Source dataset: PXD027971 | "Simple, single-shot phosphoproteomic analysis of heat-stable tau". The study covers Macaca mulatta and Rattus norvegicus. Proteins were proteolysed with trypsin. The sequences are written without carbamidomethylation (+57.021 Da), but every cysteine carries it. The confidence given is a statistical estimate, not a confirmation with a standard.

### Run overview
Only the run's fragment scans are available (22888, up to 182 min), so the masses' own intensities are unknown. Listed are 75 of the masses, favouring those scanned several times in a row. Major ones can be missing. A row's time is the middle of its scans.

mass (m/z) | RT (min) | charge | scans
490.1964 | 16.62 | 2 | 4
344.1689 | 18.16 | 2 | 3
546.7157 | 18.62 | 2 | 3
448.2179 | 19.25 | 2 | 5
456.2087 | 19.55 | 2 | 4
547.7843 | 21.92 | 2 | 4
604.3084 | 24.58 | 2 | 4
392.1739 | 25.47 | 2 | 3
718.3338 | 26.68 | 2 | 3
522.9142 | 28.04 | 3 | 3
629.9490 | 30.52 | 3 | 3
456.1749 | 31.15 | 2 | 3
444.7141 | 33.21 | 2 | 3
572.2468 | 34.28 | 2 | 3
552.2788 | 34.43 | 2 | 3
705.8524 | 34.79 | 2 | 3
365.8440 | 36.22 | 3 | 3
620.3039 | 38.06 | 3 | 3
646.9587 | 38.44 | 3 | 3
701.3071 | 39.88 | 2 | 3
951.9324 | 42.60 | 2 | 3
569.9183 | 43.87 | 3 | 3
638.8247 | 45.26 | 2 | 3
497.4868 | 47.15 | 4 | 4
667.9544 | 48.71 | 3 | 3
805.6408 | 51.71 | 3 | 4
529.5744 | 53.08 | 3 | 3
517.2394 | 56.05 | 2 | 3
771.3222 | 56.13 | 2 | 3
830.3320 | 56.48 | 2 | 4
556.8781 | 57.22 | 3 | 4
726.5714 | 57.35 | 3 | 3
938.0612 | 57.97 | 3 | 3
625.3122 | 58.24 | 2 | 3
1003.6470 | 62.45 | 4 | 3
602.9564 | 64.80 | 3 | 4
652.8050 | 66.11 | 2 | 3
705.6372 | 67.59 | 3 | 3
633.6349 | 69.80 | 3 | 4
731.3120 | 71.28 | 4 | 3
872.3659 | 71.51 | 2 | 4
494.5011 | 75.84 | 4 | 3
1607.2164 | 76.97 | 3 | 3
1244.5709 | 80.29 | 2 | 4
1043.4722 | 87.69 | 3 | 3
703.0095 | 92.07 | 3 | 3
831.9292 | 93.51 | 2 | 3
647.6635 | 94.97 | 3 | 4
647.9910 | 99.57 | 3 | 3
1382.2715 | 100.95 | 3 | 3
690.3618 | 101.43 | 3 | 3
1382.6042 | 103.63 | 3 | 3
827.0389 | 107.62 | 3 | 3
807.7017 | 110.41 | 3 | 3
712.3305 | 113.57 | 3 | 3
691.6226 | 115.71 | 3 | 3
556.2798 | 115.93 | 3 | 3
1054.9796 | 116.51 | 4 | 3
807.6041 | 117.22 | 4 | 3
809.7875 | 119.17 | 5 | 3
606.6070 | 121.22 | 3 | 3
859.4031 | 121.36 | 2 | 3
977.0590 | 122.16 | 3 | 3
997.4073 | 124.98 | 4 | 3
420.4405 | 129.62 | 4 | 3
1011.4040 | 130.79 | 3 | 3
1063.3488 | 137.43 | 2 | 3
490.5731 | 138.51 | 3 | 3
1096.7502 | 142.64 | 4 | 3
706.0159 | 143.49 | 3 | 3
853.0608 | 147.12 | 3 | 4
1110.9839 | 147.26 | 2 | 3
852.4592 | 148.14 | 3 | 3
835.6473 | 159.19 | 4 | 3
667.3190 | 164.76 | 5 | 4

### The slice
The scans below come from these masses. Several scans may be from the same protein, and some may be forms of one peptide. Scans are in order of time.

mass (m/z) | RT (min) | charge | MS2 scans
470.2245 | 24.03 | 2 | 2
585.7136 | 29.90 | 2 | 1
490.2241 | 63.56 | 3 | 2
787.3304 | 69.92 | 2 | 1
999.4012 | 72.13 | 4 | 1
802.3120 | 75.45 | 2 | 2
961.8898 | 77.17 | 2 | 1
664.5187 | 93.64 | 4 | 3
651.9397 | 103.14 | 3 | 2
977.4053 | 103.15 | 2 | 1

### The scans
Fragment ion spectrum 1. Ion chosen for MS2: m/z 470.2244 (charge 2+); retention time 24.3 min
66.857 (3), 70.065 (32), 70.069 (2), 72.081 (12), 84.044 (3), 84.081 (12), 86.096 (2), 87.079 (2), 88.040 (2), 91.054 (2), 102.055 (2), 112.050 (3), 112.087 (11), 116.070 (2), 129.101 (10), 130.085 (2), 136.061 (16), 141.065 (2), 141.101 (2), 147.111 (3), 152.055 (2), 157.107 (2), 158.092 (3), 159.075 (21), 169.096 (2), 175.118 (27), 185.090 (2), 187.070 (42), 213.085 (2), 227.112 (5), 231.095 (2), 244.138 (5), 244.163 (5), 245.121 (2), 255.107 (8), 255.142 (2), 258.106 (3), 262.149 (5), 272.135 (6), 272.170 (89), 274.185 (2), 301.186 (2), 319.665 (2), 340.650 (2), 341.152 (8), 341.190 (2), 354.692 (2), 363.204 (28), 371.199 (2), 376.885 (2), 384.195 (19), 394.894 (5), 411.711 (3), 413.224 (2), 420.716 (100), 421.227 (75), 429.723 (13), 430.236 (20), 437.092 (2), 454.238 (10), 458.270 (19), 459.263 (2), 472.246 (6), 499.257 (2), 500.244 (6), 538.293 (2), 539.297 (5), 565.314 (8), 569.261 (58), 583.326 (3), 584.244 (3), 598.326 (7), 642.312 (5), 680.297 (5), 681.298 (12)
Peak annotations:
175.118  y1
187.070  b2
258.106  b3
598.326  b6
157.107  y1-H2O
158.092  y1-NH3
244.138  y2-H3PO4
159.075  a2
421.227  precursor-H3PO4++
86.096  Imm-L/I
88.040  Imm-D
112.087  Imm-R-NH3
Top candidate: ADALARS[+79.9663]R
Confidence in the match: 55%

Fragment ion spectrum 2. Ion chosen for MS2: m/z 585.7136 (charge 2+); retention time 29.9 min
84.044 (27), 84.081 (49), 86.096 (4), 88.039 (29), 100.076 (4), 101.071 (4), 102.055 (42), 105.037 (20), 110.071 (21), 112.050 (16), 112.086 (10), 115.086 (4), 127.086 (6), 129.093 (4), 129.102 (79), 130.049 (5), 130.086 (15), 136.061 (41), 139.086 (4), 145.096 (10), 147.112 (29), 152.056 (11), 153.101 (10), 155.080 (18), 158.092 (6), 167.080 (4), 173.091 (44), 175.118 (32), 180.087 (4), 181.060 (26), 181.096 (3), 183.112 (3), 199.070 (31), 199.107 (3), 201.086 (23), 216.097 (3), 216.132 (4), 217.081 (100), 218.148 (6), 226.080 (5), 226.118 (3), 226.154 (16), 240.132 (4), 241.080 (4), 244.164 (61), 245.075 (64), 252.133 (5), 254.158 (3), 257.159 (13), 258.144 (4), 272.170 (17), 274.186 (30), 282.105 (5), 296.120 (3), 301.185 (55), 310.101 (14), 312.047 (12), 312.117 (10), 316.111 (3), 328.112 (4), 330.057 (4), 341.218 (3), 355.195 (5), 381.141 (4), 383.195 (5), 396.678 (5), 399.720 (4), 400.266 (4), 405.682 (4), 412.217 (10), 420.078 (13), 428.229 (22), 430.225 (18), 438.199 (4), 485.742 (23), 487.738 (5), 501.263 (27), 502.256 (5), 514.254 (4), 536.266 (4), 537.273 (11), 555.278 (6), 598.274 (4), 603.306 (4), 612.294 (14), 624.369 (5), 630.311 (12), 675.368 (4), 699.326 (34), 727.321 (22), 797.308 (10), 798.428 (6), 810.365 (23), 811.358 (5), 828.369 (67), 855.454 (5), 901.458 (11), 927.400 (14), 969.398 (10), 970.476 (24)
Peak annotations: no assignments
Top candidate: unknown

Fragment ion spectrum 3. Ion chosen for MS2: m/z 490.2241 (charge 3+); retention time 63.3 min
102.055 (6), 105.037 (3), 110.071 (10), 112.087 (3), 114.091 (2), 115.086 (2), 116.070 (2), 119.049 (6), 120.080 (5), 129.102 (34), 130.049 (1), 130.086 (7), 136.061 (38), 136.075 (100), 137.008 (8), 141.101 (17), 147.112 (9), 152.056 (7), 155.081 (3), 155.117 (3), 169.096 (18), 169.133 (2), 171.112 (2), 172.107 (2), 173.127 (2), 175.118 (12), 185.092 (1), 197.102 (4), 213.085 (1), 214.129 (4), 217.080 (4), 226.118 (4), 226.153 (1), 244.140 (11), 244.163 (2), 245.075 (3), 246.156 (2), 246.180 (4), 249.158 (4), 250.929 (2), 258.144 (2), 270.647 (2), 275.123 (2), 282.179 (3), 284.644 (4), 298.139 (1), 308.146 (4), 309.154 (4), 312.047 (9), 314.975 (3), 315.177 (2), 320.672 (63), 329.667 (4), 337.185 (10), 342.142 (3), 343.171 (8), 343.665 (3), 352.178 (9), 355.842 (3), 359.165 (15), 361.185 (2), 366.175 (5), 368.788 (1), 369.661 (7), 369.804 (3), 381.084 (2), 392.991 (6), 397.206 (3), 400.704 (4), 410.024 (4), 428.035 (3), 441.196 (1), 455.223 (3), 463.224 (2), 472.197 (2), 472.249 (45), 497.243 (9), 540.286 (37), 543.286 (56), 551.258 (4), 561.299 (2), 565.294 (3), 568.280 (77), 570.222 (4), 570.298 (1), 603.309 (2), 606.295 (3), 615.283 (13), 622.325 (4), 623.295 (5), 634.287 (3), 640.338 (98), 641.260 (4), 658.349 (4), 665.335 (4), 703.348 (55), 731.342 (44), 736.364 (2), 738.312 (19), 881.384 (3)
Peak annotations:
175.118  y1
570.222  y4
641.260  y5
738.312  y6
369.661  y6++
214.129  b2
343.171  b3
497.243  b5
568.280  b6
284.644  b6++
731.342  b7
366.175  b7++
244.140  y2-H3PO4
359.165  y3-H3PO4
472.249  y4-H3PO4
543.286  y5-H3PO4
640.338  y6-H3PO4
320.672  y6-H3PO4++
197.102  b2-NH3
551.258  b6-NH3
315.177  a3
540.286  a6
703.348  a7
141.101  internal PA-CO
155.081  internal PG
169.096  internal PA
226.118  internal PGA
282.179  internal PAL
397.206  internal PALD
102.055  Imm-E
112.087  Imm-R-NH3
136.075  Imm-Y
Top candidate: GREPGAYPALDS[+79.9663]R
Confidence in the match: 99%

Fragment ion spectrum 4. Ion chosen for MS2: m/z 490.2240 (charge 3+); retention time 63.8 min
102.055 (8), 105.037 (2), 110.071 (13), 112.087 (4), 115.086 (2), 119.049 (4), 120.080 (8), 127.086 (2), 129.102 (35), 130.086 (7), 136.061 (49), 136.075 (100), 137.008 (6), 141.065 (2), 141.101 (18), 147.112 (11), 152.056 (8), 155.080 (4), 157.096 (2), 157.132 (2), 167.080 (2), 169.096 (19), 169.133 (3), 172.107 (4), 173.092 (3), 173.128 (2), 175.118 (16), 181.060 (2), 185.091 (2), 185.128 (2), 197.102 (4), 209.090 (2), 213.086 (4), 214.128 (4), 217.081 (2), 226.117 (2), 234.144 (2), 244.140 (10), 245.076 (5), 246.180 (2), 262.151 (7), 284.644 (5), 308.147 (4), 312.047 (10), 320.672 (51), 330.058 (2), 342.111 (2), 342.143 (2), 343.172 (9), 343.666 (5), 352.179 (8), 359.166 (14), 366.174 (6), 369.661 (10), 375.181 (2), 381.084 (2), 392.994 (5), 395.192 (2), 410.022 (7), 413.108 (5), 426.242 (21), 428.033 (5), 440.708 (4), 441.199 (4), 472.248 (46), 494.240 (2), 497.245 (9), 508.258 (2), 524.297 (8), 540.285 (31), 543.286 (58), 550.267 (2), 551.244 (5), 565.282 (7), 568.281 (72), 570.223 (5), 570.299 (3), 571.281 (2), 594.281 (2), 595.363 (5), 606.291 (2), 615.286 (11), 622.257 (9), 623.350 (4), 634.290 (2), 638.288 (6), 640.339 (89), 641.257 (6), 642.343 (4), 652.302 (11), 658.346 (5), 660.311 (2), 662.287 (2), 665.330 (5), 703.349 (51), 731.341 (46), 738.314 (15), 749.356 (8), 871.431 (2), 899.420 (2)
The same precursor as scan 3. Shared peaks include that scan's b6++, b7, b7++, y1, y4, y5, y6 and y6++.
Peak annotations:
175.118  y1
342.111  y2
570.223  y4
641.257  y5
738.314  y6
369.661  y6++
214.128  b2
343.172  b3
497.245  b5
568.281  b6
284.644  b6++
731.341  b7
366.174  b7++
899.420  b9
244.140  y2-H3PO4
359.166  y3-H3PO4
472.248  y4-H3PO4
543.286  y5-H3PO4
640.339  y6-H3PO4
320.672  y6-H3PO4++
197.102  b2-NH3
550.267  b6-H2O
540.285  a6
703.349  a7
871.431  a9
127.086  internal PG-CO
141.101  internal PA-CO
155.080  internal PG
157.132  internal AL-CO
169.096  internal PA
185.128  internal AL
226.117  internal PGA
102.055  Imm-E
112.087  Imm-R-NH3
136.075  Imm-Y
Top candidate: GREPGAYPALDS[+79.9663]R
Confidence in the match: 99%

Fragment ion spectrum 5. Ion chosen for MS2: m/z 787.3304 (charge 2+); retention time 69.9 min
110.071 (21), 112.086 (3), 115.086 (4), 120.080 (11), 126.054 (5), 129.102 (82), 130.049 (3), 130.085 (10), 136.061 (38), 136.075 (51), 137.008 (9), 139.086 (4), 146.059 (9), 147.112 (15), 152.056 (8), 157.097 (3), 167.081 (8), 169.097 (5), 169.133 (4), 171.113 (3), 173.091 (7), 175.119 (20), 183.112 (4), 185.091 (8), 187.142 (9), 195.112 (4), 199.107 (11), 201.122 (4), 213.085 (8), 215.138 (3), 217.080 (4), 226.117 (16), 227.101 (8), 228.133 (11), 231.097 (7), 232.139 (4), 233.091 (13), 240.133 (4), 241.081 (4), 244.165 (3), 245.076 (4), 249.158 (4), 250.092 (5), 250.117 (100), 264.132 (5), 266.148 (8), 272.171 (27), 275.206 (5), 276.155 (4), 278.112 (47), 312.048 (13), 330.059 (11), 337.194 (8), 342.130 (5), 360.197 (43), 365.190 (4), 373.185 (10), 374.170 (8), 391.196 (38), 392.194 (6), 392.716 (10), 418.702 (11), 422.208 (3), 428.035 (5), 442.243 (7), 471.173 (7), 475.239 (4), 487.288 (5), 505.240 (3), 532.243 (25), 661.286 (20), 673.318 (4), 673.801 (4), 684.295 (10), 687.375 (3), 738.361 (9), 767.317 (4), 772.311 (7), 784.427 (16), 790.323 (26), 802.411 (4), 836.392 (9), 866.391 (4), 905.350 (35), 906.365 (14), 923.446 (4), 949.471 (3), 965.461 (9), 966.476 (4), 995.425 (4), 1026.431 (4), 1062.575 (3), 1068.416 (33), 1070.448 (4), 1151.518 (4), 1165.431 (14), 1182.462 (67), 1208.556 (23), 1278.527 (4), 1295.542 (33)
Peak annotations:
175.119  y1
232.139  y2
360.197  y3
532.243  y5
661.286  y6
790.323  y7
905.350  y8
1068.416  y9
1182.462  y10
1295.542  y11
278.112  b2
391.196  b3
505.240  b4
772.311  y7-H2O
1165.431  y10-NH3
1278.527  y11-NH3
373.185  b3-H2O
374.170  b3-NH3
250.117  a2
217.080  internal DE-CO
228.133  internal LN
245.076  internal DE
112.086  Imm-R-NH3
136.075  Imm-Y
Top candidate: NYLNYDEEGDQGR isolated at M+1
Confidence in the match: 99%

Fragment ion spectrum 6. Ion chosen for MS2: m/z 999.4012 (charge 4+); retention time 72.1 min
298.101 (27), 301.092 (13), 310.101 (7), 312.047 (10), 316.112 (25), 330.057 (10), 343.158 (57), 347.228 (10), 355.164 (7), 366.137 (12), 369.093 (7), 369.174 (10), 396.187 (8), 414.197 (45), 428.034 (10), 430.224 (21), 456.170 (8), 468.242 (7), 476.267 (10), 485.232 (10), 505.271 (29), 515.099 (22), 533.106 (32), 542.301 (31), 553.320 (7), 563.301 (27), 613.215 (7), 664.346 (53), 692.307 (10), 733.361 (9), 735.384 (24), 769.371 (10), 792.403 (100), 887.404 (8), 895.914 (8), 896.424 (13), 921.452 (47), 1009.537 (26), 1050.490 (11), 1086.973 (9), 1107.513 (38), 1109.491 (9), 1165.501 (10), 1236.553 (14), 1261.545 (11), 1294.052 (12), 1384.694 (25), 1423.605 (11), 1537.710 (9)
Peak annotations:
347.228  y3
476.267  y4
563.301  y5
664.346  y6
735.384  y7
792.403  y8
921.452  y9
1050.490  y10
1107.513  y11
1236.553  y12
542.301  b4
1009.537  b8
505.271  b8++
895.914  b15-H3PO4++
298.101  internal EEG-H2O
316.112  internal EEG
456.170  internal PDQD
468.242  internal PQEL
896.424  b15-H3PO4++ isotope
Top candidate: RQEKPQELPDQDQS[+79.9663]EEES[+79.9663]EEGEEGEEGATSEVTK isolated at M+1
Confidence in the match: 85%

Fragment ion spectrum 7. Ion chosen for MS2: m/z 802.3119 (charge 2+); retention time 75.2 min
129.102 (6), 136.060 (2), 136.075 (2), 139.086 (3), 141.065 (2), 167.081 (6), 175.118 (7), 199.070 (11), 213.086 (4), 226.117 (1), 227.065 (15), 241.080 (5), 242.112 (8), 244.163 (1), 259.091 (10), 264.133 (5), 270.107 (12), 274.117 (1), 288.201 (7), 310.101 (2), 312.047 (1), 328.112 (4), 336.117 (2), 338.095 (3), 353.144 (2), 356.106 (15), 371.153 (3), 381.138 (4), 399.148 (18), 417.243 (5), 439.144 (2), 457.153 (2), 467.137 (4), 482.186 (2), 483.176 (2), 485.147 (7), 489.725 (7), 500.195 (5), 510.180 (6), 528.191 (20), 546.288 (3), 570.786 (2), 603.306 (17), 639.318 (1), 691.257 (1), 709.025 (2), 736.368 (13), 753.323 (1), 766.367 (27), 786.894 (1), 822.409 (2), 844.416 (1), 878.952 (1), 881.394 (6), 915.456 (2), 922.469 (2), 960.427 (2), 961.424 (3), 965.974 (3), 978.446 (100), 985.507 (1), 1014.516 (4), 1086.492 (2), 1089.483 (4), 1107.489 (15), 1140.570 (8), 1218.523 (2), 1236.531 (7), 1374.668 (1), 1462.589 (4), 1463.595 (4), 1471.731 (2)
Peak annotations:
175.118  y1
288.201  y2
417.243  y3
546.288  y4
603.306  y5
766.367  y6
881.394  y7
978.446  y8
489.725  y8++
1107.489  y9
1236.531  y10
960.427  y8-H2O
961.424  y8-NH3
1089.483  y9-H2O
1218.523  y10-H2O
141.065  b2-H3PO4
270.107  b3-H3PO4
399.148  b4-H3PO4
528.191  b5-H3PO4
753.323  precursor-H3PO4++
213.086  internal PD
241.080  internal EE-H2O
259.091  internal EE
336.117  internal DYG
691.257  internal PDYGEE
136.075  Imm-Y
Top candidate: AS[+79.9663]EEEPDYGEELR
Confidence in the match: 99%

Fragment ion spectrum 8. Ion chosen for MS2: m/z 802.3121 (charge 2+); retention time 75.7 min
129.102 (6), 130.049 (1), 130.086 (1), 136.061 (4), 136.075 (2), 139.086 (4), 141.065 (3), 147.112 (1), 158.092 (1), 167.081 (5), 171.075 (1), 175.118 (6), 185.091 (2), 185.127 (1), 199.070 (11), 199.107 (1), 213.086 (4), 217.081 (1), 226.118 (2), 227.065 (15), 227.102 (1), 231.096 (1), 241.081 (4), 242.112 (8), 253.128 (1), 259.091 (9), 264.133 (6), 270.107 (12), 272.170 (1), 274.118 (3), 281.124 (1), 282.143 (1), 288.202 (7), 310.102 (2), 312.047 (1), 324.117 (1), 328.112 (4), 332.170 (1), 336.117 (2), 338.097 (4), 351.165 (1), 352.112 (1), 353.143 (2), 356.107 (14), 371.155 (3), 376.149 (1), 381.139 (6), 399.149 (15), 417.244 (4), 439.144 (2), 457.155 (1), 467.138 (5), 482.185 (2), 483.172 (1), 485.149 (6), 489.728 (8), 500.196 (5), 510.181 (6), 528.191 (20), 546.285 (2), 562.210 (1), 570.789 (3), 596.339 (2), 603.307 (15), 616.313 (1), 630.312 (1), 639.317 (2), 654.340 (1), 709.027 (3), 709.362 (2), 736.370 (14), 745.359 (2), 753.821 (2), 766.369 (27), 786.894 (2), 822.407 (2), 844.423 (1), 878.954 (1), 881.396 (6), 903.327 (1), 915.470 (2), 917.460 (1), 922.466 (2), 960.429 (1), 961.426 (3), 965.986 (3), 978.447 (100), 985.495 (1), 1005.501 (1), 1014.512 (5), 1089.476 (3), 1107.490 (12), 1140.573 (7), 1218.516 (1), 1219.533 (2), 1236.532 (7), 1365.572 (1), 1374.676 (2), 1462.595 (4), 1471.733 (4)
The same precursor as scan 7. Shared peaks include scan 7's y4, y5, y6, y7, y8, y8++, y9 and y10.
Peak annotations:
175.118  y1
288.202  y2
417.244  y3
546.285  y4
603.307  y5
766.369  y6
881.396  y7
978.447  y8
489.728  y8++
1107.490  y9
1236.532  y10
1365.572  y11
158.092  y1-NH3
960.429  y8-H2O
961.426  y8-NH3
1089.476  y9-H2O
1218.516  y10-H2O
141.065  b2-H3PO4
270.107  b3-H3PO4
399.149  b4-H3PO4
528.191  b5-H3PO4
903.327  b8-H3PO4
185.091  internal PD-CO
199.107  internal EP-CO
213.086  internal PD
227.102  internal EP
231.096  internal EE-CO
241.081  internal EE-H2O
259.091  internal EE
336.117  internal DYG
376.149  internal PDY
562.210  internal PDYGE
136.075  Imm-Y
Top candidate: AS[+79.9663]EEEPDYGEELR
Confidence in the match: 99%

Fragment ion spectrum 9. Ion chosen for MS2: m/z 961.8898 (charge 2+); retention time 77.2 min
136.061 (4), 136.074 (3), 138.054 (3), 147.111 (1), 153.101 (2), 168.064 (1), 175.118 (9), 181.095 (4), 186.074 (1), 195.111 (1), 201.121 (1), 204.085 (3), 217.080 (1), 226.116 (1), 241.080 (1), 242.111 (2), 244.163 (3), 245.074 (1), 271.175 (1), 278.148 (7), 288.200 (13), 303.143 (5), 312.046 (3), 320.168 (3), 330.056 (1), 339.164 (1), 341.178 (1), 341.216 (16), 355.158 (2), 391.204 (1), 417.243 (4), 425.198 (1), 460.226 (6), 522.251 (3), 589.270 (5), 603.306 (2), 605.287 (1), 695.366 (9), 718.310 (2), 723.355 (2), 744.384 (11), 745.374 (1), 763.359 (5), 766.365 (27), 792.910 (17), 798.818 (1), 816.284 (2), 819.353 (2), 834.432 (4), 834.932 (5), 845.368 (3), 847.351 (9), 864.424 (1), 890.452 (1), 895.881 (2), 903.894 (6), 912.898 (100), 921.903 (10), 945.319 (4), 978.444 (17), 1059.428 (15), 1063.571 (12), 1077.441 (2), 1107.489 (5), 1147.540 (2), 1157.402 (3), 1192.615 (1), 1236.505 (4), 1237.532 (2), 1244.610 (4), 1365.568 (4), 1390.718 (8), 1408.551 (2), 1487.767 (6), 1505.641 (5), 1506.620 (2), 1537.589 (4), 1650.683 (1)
Compared with scan 8, the neutral mass is about 319.16 Da heavier. The peaks in common include that scan's y1, y2, y3, y5, y6, y8, y9 and y11.
Peak annotations:
175.118  y1
288.200  y2
417.243  y3
603.306  y5
766.365  y6
978.444  y8
1107.489  y9
1365.568  y11
320.168  b2
391.204  b3
816.284  b6
945.319  b7
1157.402  b9
271.175  y2-NH3
1505.641  y13-H3PO4
303.143  b2-NH3
460.226  b4-H3PO4
589.270  b5-H3PO4
718.310  b6-H3PO4
847.351  b7-H3PO4
1059.428  b9-H3PO4
1408.551  b12-H3PO4
1537.589  b13-H3PO4
1650.683  b14-H3PO4
912.898  precursor-H3PO4++
136.074  Imm-Y
Top candidate: YRAS[+79.9663]EEEPDYGEELR
Confidence in the match: 99%

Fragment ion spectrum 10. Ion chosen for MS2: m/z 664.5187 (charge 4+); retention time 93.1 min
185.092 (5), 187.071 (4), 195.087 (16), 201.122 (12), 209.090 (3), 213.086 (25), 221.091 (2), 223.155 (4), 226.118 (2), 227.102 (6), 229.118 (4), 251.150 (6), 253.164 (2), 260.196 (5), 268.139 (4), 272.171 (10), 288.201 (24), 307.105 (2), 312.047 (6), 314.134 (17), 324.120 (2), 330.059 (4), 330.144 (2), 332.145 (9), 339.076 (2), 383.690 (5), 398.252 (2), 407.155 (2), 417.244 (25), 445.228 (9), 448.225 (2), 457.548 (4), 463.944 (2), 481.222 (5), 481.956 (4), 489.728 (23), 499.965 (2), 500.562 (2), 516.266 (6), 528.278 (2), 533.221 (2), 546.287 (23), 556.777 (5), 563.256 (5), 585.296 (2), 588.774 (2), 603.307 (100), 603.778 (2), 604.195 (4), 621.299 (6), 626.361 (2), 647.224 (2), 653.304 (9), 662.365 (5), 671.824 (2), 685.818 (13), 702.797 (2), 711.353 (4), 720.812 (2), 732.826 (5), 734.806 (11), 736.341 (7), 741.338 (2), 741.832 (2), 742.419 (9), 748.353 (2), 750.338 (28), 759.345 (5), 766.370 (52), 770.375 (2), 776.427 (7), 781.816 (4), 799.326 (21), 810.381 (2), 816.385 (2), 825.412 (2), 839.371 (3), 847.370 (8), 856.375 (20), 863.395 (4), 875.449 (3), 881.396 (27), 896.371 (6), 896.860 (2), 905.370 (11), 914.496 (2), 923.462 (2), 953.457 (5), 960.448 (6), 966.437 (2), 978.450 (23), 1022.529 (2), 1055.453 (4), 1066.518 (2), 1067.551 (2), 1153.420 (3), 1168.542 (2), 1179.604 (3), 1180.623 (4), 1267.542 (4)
Relative to scan 9, this peptide measures about 732.28 Da heavier. The peaks in common include scan 9's y2, y3, y5, y6 and y8.
Peak annotations:
288.201  y2
417.244  y3
546.287  y4
603.307  y5
766.370  y6
383.690  y6++
881.396  y7
978.450  y8
489.728  y8++
195.087  b2
332.145  b3
445.228  b4
516.266  b5
528.278  y4-H2O
585.296  y5-H2O
748.353  y6-H2O
314.134  b3-H2O
185.092  internal PD-CO
187.071  internal GE
209.090  internal EP-H2O
213.086  internal PD
221.091  internal YG
223.155  internal HL-CO
227.102  internal EP
251.150  internal HL
Top candidate: GHHLAHY[+79.9663]RAS[+79.9663]EEEPDYGEELR
Confidence in the match: 85%

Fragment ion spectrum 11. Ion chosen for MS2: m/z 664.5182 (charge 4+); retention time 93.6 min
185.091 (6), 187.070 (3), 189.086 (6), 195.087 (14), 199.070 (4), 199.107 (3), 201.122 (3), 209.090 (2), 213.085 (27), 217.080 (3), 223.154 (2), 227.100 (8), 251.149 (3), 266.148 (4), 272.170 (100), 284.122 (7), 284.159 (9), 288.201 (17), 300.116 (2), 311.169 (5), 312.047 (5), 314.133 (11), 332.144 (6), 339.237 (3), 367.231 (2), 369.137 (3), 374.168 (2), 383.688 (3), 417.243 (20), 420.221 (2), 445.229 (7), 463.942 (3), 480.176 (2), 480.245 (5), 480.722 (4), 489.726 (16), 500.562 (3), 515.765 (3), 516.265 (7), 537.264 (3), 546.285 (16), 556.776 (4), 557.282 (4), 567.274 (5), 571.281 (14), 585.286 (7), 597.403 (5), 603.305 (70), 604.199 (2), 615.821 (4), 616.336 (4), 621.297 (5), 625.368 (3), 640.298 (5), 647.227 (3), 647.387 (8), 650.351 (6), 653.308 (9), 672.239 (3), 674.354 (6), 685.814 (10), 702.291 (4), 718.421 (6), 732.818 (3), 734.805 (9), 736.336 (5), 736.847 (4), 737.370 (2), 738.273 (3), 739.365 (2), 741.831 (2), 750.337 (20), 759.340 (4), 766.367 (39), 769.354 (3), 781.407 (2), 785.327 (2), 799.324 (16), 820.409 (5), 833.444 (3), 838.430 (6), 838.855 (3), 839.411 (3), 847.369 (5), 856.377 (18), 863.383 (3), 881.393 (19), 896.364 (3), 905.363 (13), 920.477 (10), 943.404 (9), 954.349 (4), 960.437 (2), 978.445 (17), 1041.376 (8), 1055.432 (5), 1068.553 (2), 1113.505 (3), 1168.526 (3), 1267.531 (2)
Same precursor as scan 10. Shared peaks include that scan's y3, y4, y5, y6, y6++, y7, y8 and y8++.
Peak annotations:
288.201  y2
417.243  y3
546.285  y4
603.305  y5
766.367  y6
383.688  y6++
881.393  y7
978.445  y8
489.726  y8++
195.087  b2
332.144  b3
445.229  b4
516.265  b5
863.383  y7-H2O
960.437  y8-H2O
480.722  y8-H2O++
314.133  b3-H2O
Top candidate: GHHLAHY[+79.9663]RAS[+79.9663]EEEPDYGEELR
Confidence in the match: 90%

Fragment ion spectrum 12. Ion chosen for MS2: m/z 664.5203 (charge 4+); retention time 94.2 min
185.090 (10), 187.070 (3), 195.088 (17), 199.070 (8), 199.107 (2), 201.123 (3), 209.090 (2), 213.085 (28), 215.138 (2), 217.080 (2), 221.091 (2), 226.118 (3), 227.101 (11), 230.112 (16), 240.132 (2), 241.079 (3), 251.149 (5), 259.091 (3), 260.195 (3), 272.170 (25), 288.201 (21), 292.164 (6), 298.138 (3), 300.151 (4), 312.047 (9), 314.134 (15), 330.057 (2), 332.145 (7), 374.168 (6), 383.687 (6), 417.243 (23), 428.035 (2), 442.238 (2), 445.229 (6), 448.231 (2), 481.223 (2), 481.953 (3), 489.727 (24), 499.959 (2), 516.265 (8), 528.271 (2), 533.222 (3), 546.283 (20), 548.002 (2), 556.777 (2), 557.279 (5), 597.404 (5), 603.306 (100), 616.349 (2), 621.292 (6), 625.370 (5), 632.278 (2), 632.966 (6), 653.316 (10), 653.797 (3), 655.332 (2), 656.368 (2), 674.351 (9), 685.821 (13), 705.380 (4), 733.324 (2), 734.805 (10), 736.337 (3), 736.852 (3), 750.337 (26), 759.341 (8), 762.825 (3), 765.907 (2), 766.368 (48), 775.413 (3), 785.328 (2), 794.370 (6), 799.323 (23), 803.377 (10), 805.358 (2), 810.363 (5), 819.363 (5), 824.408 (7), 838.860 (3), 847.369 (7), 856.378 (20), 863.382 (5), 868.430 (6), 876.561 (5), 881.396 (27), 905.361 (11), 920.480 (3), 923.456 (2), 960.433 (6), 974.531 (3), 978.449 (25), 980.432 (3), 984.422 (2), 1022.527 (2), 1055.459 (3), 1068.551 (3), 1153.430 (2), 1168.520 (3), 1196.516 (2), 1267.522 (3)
Same precursor as scan 10. The peaks in common include scan 10's y3, y4, y5, y6, y6++, y7, y8 and y8++.
Peak annotations:
288.201  y2
417.243  y3
546.283  y4
603.306  y5
766.368  y6
383.687  y6++
881.396  y7
978.449  y8
489.727  y8++
195.088  b2
332.145  b3
445.229  b4
516.265  b5
653.316  b6
528.271  y4-H2O
863.382  y7-H2O
960.433  y8-H2O
314.134  b3-H2O
185.090  internal PD-CO
187.070  internal GE
199.107  internal EP-CO
209.090  internal EP-H2O
213.085  internal PD
221.091  internal YG
227.101  internal EP
241.079  internal EE-H2O
251.149  internal HL
259.091  internal EE
Top candidate: GHHLAHY[+79.9663]RAS[+79.9663]EEEPDYGEELR
Confidence in the match: 99%

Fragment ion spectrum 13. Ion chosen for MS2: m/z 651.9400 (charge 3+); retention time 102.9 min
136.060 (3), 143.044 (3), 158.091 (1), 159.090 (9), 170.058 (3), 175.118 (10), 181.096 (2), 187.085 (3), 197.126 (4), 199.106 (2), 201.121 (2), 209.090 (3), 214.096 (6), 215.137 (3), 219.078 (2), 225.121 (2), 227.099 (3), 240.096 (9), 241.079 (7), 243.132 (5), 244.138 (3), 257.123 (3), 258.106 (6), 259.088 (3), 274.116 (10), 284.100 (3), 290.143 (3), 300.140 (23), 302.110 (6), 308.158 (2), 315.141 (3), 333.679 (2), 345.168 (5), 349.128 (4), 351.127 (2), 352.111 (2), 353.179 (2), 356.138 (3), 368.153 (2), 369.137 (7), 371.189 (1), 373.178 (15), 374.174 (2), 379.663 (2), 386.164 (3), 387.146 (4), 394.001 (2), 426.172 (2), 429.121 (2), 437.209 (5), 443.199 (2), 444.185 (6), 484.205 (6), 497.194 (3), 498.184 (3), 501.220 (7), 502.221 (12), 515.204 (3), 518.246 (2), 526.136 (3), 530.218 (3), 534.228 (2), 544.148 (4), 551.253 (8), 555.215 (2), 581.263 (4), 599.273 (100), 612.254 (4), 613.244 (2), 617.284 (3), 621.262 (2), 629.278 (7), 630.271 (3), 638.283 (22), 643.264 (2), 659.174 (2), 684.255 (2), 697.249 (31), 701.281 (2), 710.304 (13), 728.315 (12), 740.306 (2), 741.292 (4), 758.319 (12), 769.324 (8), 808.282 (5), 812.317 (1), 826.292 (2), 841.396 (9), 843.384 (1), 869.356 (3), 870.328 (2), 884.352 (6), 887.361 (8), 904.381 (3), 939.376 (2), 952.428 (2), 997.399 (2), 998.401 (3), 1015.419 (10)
Peak annotations:
175.118  y1
697.249  y5
349.128  y5++
826.292  y6
939.376  y7
884.352  y13++
501.220  b3
629.278  b4
758.319  b5
887.361  b6
1015.419  b7
158.091  y1-NH3
244.138  y2-H3PO4
373.178  y3-H3PO4
502.221  y4-H3PO4
599.273  y5-H3PO4
300.140  y5-H3PO4++
728.315  y6-H3PO4
808.282  y6-H2O
841.396  y7-H3PO4
612.254  b4-NH3
740.306  b5-H2O
741.292  b5-NH3
869.356  b6-H2O
870.328  b6-NH3
997.399  b7-H2O
998.401  b7-NH3
345.168  a2
199.106  internal EP-CO
209.090  internal EP-H2O
215.137  internal LE-CO
225.121  internal LE-H2O
227.099  internal EP
240.096  internal QE-H2O
243.132  internal LE
257.123  internal QQ
258.106  internal QE
315.141  internal WQ
353.179  internal EQL-H2O
368.153  internal QQE-H2O
369.137  internal QEE-H2O
371.189  internal EQL
386.164  internal QQE
387.146  internal QEE
443.199  internal WQQ
515.204  internal QQEE
159.090  Imm-W
Top candidate: WWQQEEQLEPEES[+79.9663]R
Confidence in the match: 99%

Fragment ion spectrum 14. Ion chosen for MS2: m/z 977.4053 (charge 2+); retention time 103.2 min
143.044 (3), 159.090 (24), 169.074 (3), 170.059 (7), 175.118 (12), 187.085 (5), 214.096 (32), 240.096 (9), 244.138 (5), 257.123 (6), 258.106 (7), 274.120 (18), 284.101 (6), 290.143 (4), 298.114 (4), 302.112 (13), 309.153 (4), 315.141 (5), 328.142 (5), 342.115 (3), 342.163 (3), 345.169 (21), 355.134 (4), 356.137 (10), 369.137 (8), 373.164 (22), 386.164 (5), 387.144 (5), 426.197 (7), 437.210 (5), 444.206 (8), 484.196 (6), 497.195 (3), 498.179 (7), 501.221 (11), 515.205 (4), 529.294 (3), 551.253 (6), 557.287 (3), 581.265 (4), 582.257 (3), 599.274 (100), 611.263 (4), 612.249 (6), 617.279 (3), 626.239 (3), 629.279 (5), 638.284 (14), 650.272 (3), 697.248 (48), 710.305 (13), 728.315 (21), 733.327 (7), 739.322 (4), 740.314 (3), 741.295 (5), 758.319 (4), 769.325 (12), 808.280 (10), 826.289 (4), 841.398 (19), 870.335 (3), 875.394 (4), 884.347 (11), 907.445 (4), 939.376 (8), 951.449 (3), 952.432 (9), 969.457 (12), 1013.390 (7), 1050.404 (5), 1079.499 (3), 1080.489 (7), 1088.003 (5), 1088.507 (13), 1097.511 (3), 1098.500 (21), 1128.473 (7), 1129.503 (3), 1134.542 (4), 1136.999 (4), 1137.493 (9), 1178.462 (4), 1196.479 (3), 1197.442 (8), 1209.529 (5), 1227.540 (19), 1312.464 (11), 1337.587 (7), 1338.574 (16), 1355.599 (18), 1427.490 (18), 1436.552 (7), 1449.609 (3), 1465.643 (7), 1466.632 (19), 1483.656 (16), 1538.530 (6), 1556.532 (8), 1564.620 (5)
The same neutral mass as scan 13, at another charge and at about the same time. Recurring here: scan 13's b3, b4, b5, y1, y5, y6 and y7.
Peak annotations:
175.118  y1
342.115  y2
697.248  y5
826.289  y6
939.376  y7
1196.479  y9
373.164  b2
501.221  b3
629.279  b4
758.319  b5
244.138  y2-H3PO4
599.274  y5-H3PO4
728.315  y6-H3PO4
808.280  y6-H2O
841.398  y7-H3PO4
969.457  y8-H3PO4
1050.404  y8-NH3
1098.500  y9-H3PO4
1178.462  y9-H2O
1227.540  y10-H3PO4
1355.599  y11-H3PO4
1436.552  y11-NH3
484.196  b3-NH3
611.263  b4-H2O
612.249  b4-NH3
740.314  b5-H2O
741.295  b5-NH3
870.335  b6-NH3
345.169  a2
240.096  internal QE-H2O
257.123  internal QQ
258.106  internal QE
315.141  internal WQ
386.164  internal QQE
515.205  internal QQEE
159.090  Imm-W
Top candidate: WWQQEEQLEPEES[+79.9663]R
Confidence in the match: 99%

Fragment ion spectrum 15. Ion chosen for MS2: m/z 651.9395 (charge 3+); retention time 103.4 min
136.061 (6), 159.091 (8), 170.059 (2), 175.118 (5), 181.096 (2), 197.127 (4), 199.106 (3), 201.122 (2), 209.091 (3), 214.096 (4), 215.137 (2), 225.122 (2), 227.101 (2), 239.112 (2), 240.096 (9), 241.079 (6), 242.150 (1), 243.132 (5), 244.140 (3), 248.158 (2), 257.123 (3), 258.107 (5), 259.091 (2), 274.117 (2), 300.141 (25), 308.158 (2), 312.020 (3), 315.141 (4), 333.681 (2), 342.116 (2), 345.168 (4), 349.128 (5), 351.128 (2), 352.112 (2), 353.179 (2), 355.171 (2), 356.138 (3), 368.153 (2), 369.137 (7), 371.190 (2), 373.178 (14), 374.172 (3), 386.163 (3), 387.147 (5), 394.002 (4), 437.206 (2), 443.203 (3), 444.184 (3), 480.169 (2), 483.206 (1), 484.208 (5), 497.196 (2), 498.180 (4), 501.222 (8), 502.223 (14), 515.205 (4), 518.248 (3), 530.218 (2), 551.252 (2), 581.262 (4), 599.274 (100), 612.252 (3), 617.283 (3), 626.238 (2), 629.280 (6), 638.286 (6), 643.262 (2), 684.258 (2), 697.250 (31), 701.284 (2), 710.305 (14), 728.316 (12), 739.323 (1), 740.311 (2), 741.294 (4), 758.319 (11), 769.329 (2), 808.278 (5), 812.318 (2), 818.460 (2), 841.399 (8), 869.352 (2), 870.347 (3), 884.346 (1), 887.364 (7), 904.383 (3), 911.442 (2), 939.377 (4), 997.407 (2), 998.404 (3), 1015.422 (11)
The same neutral mass as scan 14, in a different charge state and at about the same time. The peaks in common include scan 14's b3, b4, b5, y1, y2, y5 and y7.
Peak annotations:
175.118  y1
342.116  y2
697.250  y5
349.128  y5++
939.377  y7
501.222  b3
629.280  b4
758.319  b5
887.364  b6
1015.422  b7
244.140  y2-H3PO4
373.178  y3-H3PO4
502.223  y4-H3PO4
599.274  y5-H3PO4
300.141  y5-H3PO4++
728.316  y6-H3PO4
808.278  y6-H2O
841.399  y7-H3PO4
612.252  b4-NH3
740.311  b5-H2O
741.294  b5-NH3
869.352  b6-H2O
997.407  b7-H2O
998.404  b7-NH3
345.168  a2
199.106  internal EP-CO
209.091  internal EP-H2O
215.137  internal LE-CO
225.122  internal LE-H2O
227.101  internal EP
240.096  internal QE-H2O
241.079  internal EE-H2O
242.150  internal QL
243.132  internal LE
257.123  internal QQ
258.107  internal QE
259.091  internal EE
315.141  internal WQ
353.179  internal EQL-H2O
368.153  internal QQE-H2O
369.137  internal QEE-H2O
371.190  internal EQL
386.163  internal QQE
387.147  internal QEE
443.203  internal WQQ
515.205  internal QQEE
159.091  Imm-W
Top candidate: WWQQEEQLEPEES[+79.9663]R
Confidence in the match: 99%

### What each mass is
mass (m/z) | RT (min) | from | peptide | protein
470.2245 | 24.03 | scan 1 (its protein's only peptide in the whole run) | ADALARS[+79.9663]R (uncertain) | Rbm48, if the peptide is right (rests on one peptide)
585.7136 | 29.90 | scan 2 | unknown | -
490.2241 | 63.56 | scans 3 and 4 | GREPGAYPALDS[+79.9663]R | Chgb
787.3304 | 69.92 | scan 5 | NYLNYDEEGDQGR isolated at M+1 | Chgb
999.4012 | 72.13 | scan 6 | RQEKPQELPDQDQS[+79.9663]EEES[+79.9663]EEGEEGEEGATSEVTK isolated at M+1 | Chgb
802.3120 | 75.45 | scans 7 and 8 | AS[+79.9663]EEEPDYGEELR | Chgb
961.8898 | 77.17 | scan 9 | YRAS[+79.9663]EEEPDYGEELR | Chgb
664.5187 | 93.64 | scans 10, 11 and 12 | GHHLAHY[+79.9663]RAS[+79.9663]EEEPDYGEELR | Chgb
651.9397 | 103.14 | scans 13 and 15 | WWQQEEQLEPEES[+79.9663]R | Chgb
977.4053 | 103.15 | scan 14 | WWQQEEQLEPEES[+79.9663]R | Chgb

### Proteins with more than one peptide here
- Scans 3, 4, 5, 6, 7, 8, 9, 10, 11, 12, 13, 14 and 15: 7 peptides of Secretogranin-1 (Chgb, O35314, Rattus norvegicus). These scans cover residues 242-275, 324-344, 418-430 and 465-491 of its 675 residues.